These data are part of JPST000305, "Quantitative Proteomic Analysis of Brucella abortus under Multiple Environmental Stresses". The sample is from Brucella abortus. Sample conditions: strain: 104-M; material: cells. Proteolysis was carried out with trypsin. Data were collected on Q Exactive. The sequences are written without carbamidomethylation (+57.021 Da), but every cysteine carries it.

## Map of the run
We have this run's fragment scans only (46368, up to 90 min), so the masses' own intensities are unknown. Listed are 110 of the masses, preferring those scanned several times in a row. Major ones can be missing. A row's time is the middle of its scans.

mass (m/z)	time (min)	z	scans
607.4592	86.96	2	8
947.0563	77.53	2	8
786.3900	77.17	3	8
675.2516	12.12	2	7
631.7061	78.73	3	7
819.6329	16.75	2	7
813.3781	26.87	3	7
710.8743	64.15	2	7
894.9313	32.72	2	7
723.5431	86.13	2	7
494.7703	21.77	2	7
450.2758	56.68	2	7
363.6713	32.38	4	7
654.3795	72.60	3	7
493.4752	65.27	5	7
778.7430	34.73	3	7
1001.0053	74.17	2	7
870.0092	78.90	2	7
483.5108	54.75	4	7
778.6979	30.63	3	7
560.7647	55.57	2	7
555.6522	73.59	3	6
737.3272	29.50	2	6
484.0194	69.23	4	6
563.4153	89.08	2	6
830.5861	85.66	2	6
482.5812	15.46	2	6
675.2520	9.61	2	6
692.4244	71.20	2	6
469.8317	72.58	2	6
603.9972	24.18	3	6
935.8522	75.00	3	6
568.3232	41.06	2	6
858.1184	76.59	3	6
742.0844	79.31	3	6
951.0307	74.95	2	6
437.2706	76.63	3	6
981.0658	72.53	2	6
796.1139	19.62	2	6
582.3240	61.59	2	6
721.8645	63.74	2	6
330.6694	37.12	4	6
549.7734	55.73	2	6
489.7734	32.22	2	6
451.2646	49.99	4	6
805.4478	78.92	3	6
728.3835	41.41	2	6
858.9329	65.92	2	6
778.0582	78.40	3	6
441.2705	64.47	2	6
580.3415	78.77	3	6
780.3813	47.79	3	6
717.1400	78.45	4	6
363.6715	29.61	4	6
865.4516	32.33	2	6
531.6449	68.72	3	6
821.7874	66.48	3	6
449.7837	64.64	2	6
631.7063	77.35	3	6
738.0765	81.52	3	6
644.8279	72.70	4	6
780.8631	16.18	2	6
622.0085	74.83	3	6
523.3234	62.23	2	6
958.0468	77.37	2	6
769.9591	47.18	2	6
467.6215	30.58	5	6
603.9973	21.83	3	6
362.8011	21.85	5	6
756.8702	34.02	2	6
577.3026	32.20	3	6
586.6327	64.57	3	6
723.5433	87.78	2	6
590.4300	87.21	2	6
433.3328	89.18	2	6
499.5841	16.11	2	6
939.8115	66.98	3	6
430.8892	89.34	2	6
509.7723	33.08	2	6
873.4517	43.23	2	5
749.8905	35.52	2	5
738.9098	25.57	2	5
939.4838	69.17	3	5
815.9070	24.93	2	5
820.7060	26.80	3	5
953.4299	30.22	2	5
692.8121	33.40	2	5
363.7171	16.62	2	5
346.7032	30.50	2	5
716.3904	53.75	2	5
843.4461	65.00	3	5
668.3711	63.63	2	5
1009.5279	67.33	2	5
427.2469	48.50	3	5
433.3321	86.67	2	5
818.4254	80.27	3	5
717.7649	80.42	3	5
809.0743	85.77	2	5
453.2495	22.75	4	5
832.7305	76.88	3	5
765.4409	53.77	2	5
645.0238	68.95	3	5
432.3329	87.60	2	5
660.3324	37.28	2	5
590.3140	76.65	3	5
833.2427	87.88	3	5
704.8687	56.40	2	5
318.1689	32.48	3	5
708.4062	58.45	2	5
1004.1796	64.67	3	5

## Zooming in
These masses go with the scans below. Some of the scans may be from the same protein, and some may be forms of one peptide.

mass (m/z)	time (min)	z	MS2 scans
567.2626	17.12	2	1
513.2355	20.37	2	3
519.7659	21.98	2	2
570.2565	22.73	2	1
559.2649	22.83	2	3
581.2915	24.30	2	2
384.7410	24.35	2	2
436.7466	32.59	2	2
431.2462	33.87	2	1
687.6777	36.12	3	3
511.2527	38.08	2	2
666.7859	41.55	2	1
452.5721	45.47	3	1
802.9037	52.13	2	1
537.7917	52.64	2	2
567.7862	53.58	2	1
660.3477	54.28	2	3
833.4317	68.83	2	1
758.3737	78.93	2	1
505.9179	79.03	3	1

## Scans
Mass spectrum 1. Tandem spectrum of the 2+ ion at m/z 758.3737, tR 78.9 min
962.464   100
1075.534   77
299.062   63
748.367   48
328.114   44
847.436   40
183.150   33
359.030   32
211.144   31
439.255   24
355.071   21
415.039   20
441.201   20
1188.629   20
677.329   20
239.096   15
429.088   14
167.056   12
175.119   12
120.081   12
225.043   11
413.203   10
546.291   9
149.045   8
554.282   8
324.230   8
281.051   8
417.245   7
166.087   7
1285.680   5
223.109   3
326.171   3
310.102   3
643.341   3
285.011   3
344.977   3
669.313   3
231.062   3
Suggested sequence: DDPLLDVAMELER
P(correct): 99%
Protein: Citrate synthase (gltA, Q57CZ1)
What each peak is: {"y1": 175.12, "y3": 417.25, "y4": 546.29, "y5": 677.33, "y6": 748.37, "y7": 847.44, "y8": 962.46, "y10": 1188.63, "y11": 1285.68, "y11^2": 643.34, "b2": 231.06, "b3": 328.11, "b4": 441.20, "b5": 554.28, "b6": 669.31, "b3-18": 310.10, "a4": 413.20, "int PL-28": 183.15, "int PL": 211.14, "int PLL": 324.23, "int DPL": 326.17, "int DPLL": 439.26}

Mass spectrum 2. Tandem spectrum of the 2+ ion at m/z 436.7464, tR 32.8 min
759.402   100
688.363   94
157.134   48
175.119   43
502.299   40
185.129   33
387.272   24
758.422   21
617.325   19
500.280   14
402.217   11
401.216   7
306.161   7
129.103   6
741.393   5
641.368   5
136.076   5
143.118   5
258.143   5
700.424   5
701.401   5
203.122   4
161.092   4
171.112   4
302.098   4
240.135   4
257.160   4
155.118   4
Suggested sequence: IAADDIVR
P(correct): 99%
Protein: Trimethylamine N-oxide transport system ATP-binding protein TmoW (BruAb1_1568, Q57BU0)
What each peak is: {"y1": 175.12, "y3": 387.27, "y4": 502.30, "y5": 617.33, "y6": 688.36, "y7": 759.40, "b2": 185.13, "y2-17": 257.16, "y7-18": 741.39, "a2": 157.13, "int ADD": 302.10}

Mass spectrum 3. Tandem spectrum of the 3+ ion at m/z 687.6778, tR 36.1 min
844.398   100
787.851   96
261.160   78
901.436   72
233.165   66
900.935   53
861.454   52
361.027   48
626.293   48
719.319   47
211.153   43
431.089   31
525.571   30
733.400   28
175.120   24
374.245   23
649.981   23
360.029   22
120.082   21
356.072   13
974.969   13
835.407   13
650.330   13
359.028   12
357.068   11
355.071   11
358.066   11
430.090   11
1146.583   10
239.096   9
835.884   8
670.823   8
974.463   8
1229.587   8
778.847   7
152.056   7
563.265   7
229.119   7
Suggested sequence: IFILHADHEQNASTSTVR with a sodium ion in place of a proton (+21.982 Da); the site is not settled
P(correct): 40%
Protein: Citrate synthase (gltA, Q57CZ1), if the peptide is right
What each peak is: {"y1": 175.12, "y11^2": 626.29, "y13^2": 719.32, "y14^2": 787.85, "y15^2": 844.40, "y15^3": 563.27, "y16^2": 900.94, "y17^2": 974.46, "y17^3": 649.98, "b2": 261.16, "b3": 374.25, "b11^2": 670.82, "y14-18^2": 778.85, "y15-17^2": 835.88, "a2": 233.17, "imm. F": 120.08, "y16^2 13C": 901.44, "y17^2 13C": 974.97}

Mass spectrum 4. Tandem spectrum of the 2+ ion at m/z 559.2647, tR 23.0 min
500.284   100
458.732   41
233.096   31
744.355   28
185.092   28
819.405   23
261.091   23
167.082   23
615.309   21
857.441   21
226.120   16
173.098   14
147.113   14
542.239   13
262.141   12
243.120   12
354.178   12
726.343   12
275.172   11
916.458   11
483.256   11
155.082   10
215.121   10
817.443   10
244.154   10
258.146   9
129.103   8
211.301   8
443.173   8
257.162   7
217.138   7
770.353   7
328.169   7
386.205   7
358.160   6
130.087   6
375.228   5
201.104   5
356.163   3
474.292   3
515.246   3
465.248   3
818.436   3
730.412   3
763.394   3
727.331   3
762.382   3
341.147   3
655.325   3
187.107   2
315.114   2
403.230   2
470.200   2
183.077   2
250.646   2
Suggested sequence: EMIEDPQQK
P(correct): 99%
Protein: Citrate synthase (gltA, Q57CZ1)
What each peak is: {"y1": 147.11, "y2": 275.17, "y3": 403.23, "y4": 500.28, "y4^2": 250.65, "y5": 615.31, "y6": 744.36, "y7": 857.44, "b2": 261.09, "y1-18": 129.10, "y1-17": 130.09, "y2-18": 257.16, "y2-17": 258.15, "y3-17": 386.21, "y4-17": 483.26, "y6-18": 726.34, "y6-17": 727.33, "b3-18": 356.16, "a2": 233.10, "int PQ": 226.12, "int DPQ": 341.15, "int PQQ": 354.18, "int IED": 358.16}

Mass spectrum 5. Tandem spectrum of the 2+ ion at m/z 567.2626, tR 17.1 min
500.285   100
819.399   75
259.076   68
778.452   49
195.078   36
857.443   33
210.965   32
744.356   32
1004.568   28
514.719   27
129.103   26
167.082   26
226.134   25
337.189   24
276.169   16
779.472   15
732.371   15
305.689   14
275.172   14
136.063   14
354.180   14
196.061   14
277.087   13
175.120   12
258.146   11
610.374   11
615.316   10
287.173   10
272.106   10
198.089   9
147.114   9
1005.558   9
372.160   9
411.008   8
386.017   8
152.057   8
Compared with scan 4, this peptide measures about 16.00 Da heavier. Shared peaks include scan 4's y1, y2, y4, y5, y6 and y7. Shifted by that mass: scan 4's b2 to 277.09.
Suggested sequence: EM[+15.9949]IEDPQQK
P(correct): 99%
Protein: Citrate synthase (gltA, Q57CZ1)
What each peak is: {"y1": 147.11, "y2": 275.17, "y4": 500.29, "y5": 615.32, "y6": 744.36, "y7": 857.44, "b2": 277.09, "y1-18": 129.10, "y2-17": 258.15, "b2-18": 259.08, "b3-18": 372.16, "int PQQ": 354.18}

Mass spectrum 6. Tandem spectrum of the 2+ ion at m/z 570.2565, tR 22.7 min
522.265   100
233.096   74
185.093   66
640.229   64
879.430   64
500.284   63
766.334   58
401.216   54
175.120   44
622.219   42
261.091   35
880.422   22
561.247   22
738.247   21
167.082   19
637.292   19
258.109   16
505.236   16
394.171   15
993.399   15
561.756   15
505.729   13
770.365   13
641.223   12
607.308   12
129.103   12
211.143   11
Relative to scan 4, this peptide measures about 21.98 Da heavier. Recurring here: that scan's b2 and y4. Shifted by that mass: that scan's y5 to 637.29, y6 to 766.33.
Suggested sequence: EMIEDPQQK plus a sodium ion in place of a proton (+21.982 Da), site not determined
P(correct): 90%
Protein: Citrate synthase (gltA, Q57CZ1)
What each peak is: {"y4": 500.28, "y5": 637.29, "y6": 766.33, "y8^2": 505.73, "b2": 261.09, "b5": 640.23, "b8": 993.40, "y1-18": 129.10, "b5-18": 622.22, "a2": 233.10, "precursor-18^2": 561.25}

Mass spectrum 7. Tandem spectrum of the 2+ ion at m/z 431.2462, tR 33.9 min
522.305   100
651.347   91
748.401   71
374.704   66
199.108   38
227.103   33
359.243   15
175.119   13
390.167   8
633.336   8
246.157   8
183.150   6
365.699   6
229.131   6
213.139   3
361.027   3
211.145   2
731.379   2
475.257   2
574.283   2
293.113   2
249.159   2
Suggested sequence: IPEYIAR
P(correct): 99%
Protein: Citrate synthase (gltA, Q57CZ1)
What each peak is: {"y1": 175.12, "y2": 246.16, "y3": 359.24, "y4": 522.31, "y5": 651.35, "y6": 748.40, "y6^2": 374.70, "b2": 211.15, "y2-17": 229.13, "y5-18": 633.34, "y6-17": 731.38, "y6-18^2": 365.70, "a2": 183.15, "int PE-28": 199.11, "int PE": 227.10, "int EY": 293.11, "int PEY": 390.17}

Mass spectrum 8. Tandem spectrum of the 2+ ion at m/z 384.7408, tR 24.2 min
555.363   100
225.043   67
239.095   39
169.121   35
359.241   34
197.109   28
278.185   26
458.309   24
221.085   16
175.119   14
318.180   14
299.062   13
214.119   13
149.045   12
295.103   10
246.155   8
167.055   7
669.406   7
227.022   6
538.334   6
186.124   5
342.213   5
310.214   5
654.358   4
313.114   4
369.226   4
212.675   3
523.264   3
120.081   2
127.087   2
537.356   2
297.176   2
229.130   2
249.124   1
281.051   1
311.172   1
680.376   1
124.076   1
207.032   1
Suggested sequence: VNPVLAR
P(correct): 99%
Protein: Citrate synthase (gltA, Q57CZ1)
What each peak is: {"y1": 175.12, "y2": 246.16, "y3": 359.24, "y4": 458.31, "y5": 555.36, "y5^2": 278.19, "y6": 669.41, "b2": 214.12, "b3": 311.17, "y2-17": 229.13, "y3-17": 342.21, "y5-17": 538.33, "a2": 186.12, "int PVL": 310.21}

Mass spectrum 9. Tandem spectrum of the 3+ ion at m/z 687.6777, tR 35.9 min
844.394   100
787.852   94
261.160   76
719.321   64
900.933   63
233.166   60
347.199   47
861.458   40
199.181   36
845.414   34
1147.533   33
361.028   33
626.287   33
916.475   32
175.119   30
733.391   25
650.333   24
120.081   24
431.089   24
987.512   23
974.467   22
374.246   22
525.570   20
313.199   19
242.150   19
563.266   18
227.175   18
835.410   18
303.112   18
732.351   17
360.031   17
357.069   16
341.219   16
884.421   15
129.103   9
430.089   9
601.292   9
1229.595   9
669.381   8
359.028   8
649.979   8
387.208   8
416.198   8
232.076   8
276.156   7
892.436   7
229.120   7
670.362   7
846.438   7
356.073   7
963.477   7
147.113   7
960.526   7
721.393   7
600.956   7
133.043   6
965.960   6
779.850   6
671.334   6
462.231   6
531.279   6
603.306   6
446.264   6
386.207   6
Suggested sequence: IFILHADHEQNASTSTVR + a sodium ion in place of a proton (+21.982 Da) (site open)
P(correct): 90%
Protein: Citrate synthase (gltA, Q57CZ1)
What each peak is: {"y1": 175.12, "y7": 721.39, "y9": 963.48, "y11^2": 626.29, "y13^2": 719.32, "y14^2": 787.85, "y15^2": 844.39, "y15^3": 563.27, "y16^2": 900.93, "y16^3": 600.96, "y17^2": 974.47, "y17^3": 649.98, "b2": 261.16, "b3": 374.25, "y17-17^2": 965.96, "a2": 233.17, "int IL-28": 199.18, "int IL": 227.18, "imm. F": 120.08, "y16^3 13C": 601.29}

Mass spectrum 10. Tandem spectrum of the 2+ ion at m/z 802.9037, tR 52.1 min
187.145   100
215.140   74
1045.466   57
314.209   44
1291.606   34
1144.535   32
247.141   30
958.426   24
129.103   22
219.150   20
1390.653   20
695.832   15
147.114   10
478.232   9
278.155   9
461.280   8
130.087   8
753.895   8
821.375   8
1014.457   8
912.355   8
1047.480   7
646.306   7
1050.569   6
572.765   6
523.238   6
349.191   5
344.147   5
Suggested sequence: TIVFVSHDLDEAMK
P(correct): 99%
Protein: Trimethylamine N-oxide transport system ATP-binding protein TmoW (BruAb1_1568, Q57BU0)
What each peak is: {"y1": 147.11, "y2": 278.16, "y3": 349.19, "y4": 478.23, "y7": 821.38, "y8": 958.43, "y9": 1045.47, "y9^2": 523.24, "y10": 1144.54, "y10^2": 572.77, "y11": 1291.61, "y11^2": 646.31, "y12^2": 695.83, "b2": 215.14, "b3": 314.21, "b4": 461.28, "y1-18": 129.10, "y1-17": 130.09, "a2": 187.15, "int DLD": 344.15}

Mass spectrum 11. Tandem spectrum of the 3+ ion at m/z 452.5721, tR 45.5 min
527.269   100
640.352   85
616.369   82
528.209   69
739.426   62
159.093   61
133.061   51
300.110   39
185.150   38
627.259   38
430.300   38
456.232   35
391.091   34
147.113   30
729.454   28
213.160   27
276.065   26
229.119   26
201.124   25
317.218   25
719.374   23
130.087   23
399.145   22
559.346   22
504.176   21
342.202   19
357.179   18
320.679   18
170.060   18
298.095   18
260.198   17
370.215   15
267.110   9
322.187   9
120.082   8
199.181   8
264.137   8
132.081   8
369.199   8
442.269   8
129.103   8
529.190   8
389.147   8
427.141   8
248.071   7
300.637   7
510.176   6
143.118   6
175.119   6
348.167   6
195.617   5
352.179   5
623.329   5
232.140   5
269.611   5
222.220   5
Suggested sequence: TCHEVLGELGIK
P(correct): 99%
Protein: Citrate synthase (gltA, Q57CZ1)
What each peak is: {"y1": 147.11, "y2": 260.20, "y3": 317.22, "y4": 430.30, "y5": 559.35, "y6": 616.37, "y7": 729.45, "b3": 399.15, "b5": 627.26, "y1-18": 129.10, "y1-17": 130.09, "b4-18": 510.18, "int EVL": 342.20, "int GELG": 357.18, "int CHE": 427.14}

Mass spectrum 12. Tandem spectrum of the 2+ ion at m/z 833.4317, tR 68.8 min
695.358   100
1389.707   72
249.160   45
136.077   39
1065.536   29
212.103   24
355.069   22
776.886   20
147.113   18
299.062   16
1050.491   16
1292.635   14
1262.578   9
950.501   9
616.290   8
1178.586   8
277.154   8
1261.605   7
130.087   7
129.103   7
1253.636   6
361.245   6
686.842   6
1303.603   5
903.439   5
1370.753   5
Suggested sequence: LYPNIDFYSGITLK, carrying a sodium ion in place of a proton (+21.982 Da) at an undetermined site
P(correct): 90%
Protein: Citrate synthase (gltA, Q57CZ1)
What each peak is: {"y1": 147.11, "y3": 361.25, "y9": 1065.54, "y10": 1178.59, "y11": 1292.64, "y12": 1389.71, "y12^2": 695.36, "y13^2": 776.89, "b2": 277.15, "y1-18": 129.10, "y1-17": 130.09, "y12-17^2": 686.84, "a2": 249.16, "int PN": 212.10, "imm. Y": 136.08}

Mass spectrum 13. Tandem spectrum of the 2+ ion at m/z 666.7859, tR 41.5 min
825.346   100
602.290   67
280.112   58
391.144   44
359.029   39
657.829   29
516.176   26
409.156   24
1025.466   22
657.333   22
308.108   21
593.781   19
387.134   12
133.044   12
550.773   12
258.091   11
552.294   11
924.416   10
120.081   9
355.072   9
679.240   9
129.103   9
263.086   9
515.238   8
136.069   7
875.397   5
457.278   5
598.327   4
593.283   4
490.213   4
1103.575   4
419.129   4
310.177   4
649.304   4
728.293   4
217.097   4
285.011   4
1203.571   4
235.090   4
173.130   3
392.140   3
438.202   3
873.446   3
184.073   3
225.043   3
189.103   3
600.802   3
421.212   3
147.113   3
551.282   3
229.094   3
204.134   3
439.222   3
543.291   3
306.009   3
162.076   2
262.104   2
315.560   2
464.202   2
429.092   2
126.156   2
Suggested sequence: CFTVPCEEYK
P(correct): 99%
Protein: Citrate synthase (gltA, Q57CZ1)
What each peak is: {"y1": 147.11, "y2": 310.18, "y3": 439.22, "y5": 728.29, "y6": 825.35, "y7": 924.42, "y8": 1025.47, "b2": 308.11, "b3": 409.16, "y1-18": 129.10, "y3-18": 421.21, "b3-18": 391.14, "b4-18": 490.21, "a1": 133.04, "a2": 280.11, "int PC": 258.09, "int PCE": 387.13, "int PCEE": 516.18, "int PCEEY": 679.24, "imm. F": 120.08}

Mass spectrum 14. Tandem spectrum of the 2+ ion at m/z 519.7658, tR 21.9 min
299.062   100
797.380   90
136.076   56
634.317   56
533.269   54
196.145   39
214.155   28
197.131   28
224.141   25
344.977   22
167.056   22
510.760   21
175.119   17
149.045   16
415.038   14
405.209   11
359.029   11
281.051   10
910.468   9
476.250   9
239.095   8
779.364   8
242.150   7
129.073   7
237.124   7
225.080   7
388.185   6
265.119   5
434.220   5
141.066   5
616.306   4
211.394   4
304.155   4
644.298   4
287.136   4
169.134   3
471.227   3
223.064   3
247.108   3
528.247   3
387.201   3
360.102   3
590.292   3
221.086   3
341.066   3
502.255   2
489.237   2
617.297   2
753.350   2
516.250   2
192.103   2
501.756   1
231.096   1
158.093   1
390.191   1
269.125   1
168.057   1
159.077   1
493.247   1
Suggested sequence: QLYTGATER
P(correct): 99%
Protein: Citrate synthase (gltA, Q57CZ1)
What each peak is: {"y1": 175.12, "y4": 476.25, "y5": 533.27, "y7": 797.38, "y8": 910.47, "b2": 242.15, "b3": 405.21, "b6": 634.32, "y1-17": 158.09, "y2-17": 287.14, "y5-17": 516.25, "y7-18": 779.36, "y7-18^2": 390.19, "b2-18": 224.14, "b3-18": 387.20, "b3-17": 388.19, "b4-17": 489.24, "b6-18": 616.31, "b6-17": 617.30, "a2": 214.16, "precursor-18^2": 510.76, "int TG-18": 141.07, "int TG": 159.08, "int TE": 231.10, "int YT-28": 237.12, "int YT-18": 247.11, "int YT": 265.12, "imm. Y": 136.08}

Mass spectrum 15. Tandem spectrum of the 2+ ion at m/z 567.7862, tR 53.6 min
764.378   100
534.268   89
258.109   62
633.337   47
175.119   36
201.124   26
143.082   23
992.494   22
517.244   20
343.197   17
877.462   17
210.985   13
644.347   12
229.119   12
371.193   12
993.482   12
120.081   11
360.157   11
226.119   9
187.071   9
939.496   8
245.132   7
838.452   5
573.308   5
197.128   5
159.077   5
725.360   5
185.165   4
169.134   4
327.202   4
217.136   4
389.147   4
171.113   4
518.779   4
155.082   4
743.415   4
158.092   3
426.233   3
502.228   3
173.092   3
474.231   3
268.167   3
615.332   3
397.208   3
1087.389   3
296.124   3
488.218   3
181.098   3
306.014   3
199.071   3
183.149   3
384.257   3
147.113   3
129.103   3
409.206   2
Suggested sequence: AADIMVPFDR
P(correct): 99%
Protein: Trimethylamine N-oxide transport system ATP-binding protein TmoW (BruAb1_1568, Q57BU0)
What each peak is: {"y1": 175.12, "y4": 534.27, "y5": 633.34, "y6": 764.38, "y7": 877.46, "y8": 992.49, "b2": 143.08, "b3": 258.11, "b4": 371.19, "y1-17": 158.09, "y4-17": 517.24, "y5-18": 615.33, "a4": 343.20, "int AD-28": 159.08, "int VP-28": 169.13, "int AD": 187.07, "int VP": 197.13, "int DI-28": 201.12, "int IM-28": 217.14, "int DI": 229.12, "int IM": 245.13, "int DIM": 360.16, "imm. F": 120.08}

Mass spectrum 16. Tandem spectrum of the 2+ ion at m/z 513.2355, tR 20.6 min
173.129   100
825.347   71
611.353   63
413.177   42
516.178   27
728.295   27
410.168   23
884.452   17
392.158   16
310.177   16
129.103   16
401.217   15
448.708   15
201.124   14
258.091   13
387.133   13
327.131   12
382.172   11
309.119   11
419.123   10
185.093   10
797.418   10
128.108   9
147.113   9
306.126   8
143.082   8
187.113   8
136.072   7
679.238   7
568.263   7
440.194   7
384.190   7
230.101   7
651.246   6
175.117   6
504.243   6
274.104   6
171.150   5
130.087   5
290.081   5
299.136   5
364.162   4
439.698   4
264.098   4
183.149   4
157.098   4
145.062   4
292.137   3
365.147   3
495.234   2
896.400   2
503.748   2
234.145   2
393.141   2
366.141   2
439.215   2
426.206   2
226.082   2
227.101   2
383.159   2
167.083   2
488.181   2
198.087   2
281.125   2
Against scan 13, this peptide measures about 307.10 Da lighter. The peaks in common include scan 13's y1, y2, y3, y5 and y6.
Suggested sequence: TVPCEEYK
P(correct): 99%
Protein: Citrate synthase (gltA, Q57CZ1)
What each peak is: {"y1": 147.11, "y2": 310.18, "y3": 439.22, "y4": 568.26, "y5": 728.30, "y6": 825.35, "y6^2": 413.18, "b2": 201.12, "y1-18": 129.10, "y1-17": 130.09, "b4-18": 440.19, "a2": 173.13, "int PC": 258.09, "int CE": 290.08, "int PCE": 387.13, "int CEE": 419.12, "int PCEE": 516.18, "int PCEEY": 679.24}

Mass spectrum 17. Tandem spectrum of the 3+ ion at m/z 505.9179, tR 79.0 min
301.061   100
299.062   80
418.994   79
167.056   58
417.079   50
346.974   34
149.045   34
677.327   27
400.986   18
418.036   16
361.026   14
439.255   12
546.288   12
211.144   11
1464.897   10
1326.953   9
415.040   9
Suggested sequence: DDPLLDVAMELER
P(correct): 60%
Protein: Citrate synthase (gltA, Q57CZ1), if the peptide is right
What each peak is: {"y4": 546.29, "y5": 677.33}

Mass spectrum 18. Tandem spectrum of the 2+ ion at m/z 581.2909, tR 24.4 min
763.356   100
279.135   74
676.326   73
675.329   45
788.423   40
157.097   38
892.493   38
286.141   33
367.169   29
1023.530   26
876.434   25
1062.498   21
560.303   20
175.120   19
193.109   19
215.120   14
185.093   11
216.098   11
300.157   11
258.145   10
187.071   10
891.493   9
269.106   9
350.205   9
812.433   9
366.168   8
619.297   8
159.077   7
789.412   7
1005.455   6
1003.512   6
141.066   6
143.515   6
Suggested sequence: VGELSGGMQQR
P(correct): 99%
Protein: Trimethylamine N-oxide transport system ATP-binding protein TmoW (BruAb1_1568, Q57BU0)
What each peak is: {"y1": 175.12, "y5": 619.30, "y6": 676.33, "y7": 763.36, "y8": 876.43, "y10": 1062.50, "b2": 157.10, "b3": 286.14, "a3": 258.15, "int GE-28": 159.08, "int GE": 187.07, "int GEL": 300.16}

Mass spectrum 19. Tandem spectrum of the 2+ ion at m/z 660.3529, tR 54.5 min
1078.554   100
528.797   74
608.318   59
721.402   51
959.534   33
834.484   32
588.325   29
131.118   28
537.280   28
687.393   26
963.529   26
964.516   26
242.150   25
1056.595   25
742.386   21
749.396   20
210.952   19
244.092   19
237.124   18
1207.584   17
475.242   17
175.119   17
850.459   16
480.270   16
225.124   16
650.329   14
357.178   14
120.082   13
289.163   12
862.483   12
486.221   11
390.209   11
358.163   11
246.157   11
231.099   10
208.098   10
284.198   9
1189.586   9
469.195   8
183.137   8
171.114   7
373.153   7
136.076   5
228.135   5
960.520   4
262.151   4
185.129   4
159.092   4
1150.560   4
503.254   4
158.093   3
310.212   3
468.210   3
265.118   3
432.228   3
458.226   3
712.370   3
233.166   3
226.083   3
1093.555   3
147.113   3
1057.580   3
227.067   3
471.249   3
Suggested sequence: LQDELLAFQSR
P(correct): 99%
Protein: Trimethylamine N-oxide transport system ATP-binding protein TmoW (BruAb1_1568, Q57BU0)
What each peak is: {"y1": 175.12, "y2": 262.15, "y3": 390.21, "y4": 537.28, "y5": 608.32, "y6": 721.40, "y7": 834.48, "y8": 963.53, "y9": 1078.55, "b2": 242.15, "b3": 357.18, "b4": 486.22, "y1-17": 158.09, "y10-17": 1189.59, "b2-17": 225.12, "b4-18": 468.21, "b4-17": 469.20, "a4": 458.23, "int LA": 185.13, "int QD": 244.09, "int DEL": 358.16, "int DELL": 471.25, "imm. F": 120.08}

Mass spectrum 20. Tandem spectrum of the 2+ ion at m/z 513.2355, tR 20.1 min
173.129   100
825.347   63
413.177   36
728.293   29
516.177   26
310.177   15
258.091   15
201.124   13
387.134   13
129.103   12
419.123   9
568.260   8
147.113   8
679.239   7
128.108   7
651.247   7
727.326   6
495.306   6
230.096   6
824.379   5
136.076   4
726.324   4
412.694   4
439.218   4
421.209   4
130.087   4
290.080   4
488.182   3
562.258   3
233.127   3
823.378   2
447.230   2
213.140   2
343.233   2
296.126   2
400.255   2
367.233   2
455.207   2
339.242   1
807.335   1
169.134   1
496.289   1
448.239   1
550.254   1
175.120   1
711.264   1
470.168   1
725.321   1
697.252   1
Same precursor as scan 16 and at about the same time. The peaks in common include that scan's b2, y1, y2, y3, y4, y5, y6 and y6^2.
Suggested sequence: TVPCEEYK
P(correct): 99%
Protein: Citrate synthase (gltA, Q57CZ1)
What each peak is: {"y1": 147.11, "y2": 310.18, "y3": 439.22, "y4": 568.26, "y5": 728.29, "y6": 825.35, "y6^2": 413.18, "b2": 201.12, "y1-18": 129.10, "y1-17": 130.09, "y3-18": 421.21, "y4-18": 550.25, "y5-17": 711.26, "y6-18": 807.34, "a2": 173.13, "int PC-28": 230.10, "int PC": 258.09, "int CE": 290.08, "int PCE": 387.13, "int CEE": 419.12, "int PCEE": 516.18, "int PCEEY": 679.24, "imm. Y": 136.08}

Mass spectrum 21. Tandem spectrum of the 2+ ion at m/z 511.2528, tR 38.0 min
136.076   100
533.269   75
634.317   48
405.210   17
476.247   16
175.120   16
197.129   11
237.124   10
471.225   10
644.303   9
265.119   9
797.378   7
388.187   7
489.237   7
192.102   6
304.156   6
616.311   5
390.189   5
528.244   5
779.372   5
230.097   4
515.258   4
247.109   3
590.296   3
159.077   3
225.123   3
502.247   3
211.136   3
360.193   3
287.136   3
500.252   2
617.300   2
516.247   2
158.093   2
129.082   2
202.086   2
Compared with scan 14, the neutral mass is about 17.03 Da lighter. The peaks in common include that scan's y1, y4, y5 and y7. Shifted by that mass: scan 14's b2 to 225.12, b3 to 388.19, b6 to 617.30.
Suggested sequence: [-17.0265]-QLYTGATER
P(correct): 99%
Protein: Citrate synthase (gltA, Q57CZ1)
What each peak is: {"y1": 175.12, "y2": 304.16, "y3": 405.21, "y4": 476.25, "y5": 533.27, "y6": 634.32, "y7": 797.38, "b2": 225.12, "b3": 388.19, "b4": 489.24, "b6": 617.30, "y1-17": 158.09, "y2-17": 287.14, "y5-18": 515.26, "y5-17": 516.25, "y6-18": 616.31, "y7-18": 779.37, "y7-18^2": 390.19, "b4-18": 471.23, "b5-18": 528.24, "a2": 197.13, "a3": 360.19, "precursor-18^2": 502.25, "int TG": 159.08, "int YT-28": 237.12, "int YT-18": 247.11, "int YT": 265.12, "imm. Y": 136.08}

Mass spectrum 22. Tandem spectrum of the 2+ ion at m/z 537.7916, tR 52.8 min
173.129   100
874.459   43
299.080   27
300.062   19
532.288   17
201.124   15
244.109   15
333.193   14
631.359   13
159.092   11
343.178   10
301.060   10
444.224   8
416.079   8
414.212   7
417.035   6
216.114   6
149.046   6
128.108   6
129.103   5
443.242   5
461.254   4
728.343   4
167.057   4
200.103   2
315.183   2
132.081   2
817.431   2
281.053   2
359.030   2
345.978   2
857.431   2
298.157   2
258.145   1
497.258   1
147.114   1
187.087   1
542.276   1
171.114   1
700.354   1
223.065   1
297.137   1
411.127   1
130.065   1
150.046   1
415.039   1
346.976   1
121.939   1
Suggested sequence: TVGWVAQWK
P(correct): 99%
Protein: Citrate synthase (gltA, Q57CZ1)
What each peak is: {"y1": 147.11, "y2": 333.19, "y3": 461.25, "y4": 532.29, "y5": 631.36, "y6": 817.43, "y7": 874.46, "b2": 201.12, "b3": 258.15, "b4": 444.22, "y1-18": 129.10, "y2-18": 315.18, "y3-18": 443.24, "y7-17": 857.43, "a2": 173.13, "int VA": 171.11, "int AQ": 200.10, "int GW-28": 216.11, "int GW": 244.11, "int VGW": 343.18, "int GWVA": 414.21, "imm. W": 159.09}

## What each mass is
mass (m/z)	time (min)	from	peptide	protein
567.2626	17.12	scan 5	EM[+15.9949]IEDPQQK	gltA
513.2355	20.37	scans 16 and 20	TVPCEEYK	gltA
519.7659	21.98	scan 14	QLYTGATER	gltA
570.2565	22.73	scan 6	EMIEDPQQK plus a sodium ion in place of a proton (+21.982 Da), site not determined	gltA
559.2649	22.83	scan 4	EMIEDPQQK	gltA
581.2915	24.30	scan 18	VGELSGGMQQR	Trimethylamine N-oxide transport system ATP-binding protein TmoW (Q57BU0)
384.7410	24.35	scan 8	VNPVLAR	gltA
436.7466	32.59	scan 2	IAADDIVR	Trimethylamine N-oxide transport system ATP-binding protein TmoW (Q57BU0)
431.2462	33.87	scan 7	IPEYIAR	gltA
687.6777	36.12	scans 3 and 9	IFILHADHEQNASTSTVR and a sodium ion in place of a proton (+21.982 Da), position not fixed by the fragments	gltA
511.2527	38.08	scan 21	[-17.0265]-QLYTGATER	gltA
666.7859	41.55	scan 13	CFTVPCEEYK	gltA
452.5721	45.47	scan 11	TCHEVLGELGIK	gltA
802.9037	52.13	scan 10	TIVFVSHDLDEAMK	Trimethylamine N-oxide transport system ATP-binding protein TmoW (Q57BU0)
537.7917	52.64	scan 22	TVGWVAQWK	gltA
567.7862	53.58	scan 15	AADIMVPFDR	Trimethylamine N-oxide transport system ATP-binding protein TmoW (Q57BU0)
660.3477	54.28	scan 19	LQDELLAFQSR	Trimethylamine N-oxide transport system ATP-binding protein TmoW (Q57BU0)
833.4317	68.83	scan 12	LYPNIDFYSGITLK + a sodium ion in place of a proton (+21.982 Da) (site open)	gltA
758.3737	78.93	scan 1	DDPLLDVAMELER	gltA
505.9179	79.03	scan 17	DDPLLDVAMELER (uncertain)	gltA, if the peptide is right

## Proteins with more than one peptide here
- Scans 1, 4, 5, 6, 7, 8, 9, 11, 12, 13, 14, 16, 20, 21 and 22: 11 peptides of Citrate synthase (gltA, Q57CZ1). These scans cover residues 202-218, 223-240, 285-291, 322-346, 359-372, 390-407 and 413-421 of its 430 residues. Scans 3 and 17 may belong here too.
- Scans 2, 10, 15, 18 and 19: 5 peptides of Trimethylamine N-oxide transport system ATP-binding protein TmoW (BruAb1_1568, Q57BU0). These scans cover residues 165-175, 206-216, 220-233, 279-288 and 331-338 of its 348 residues.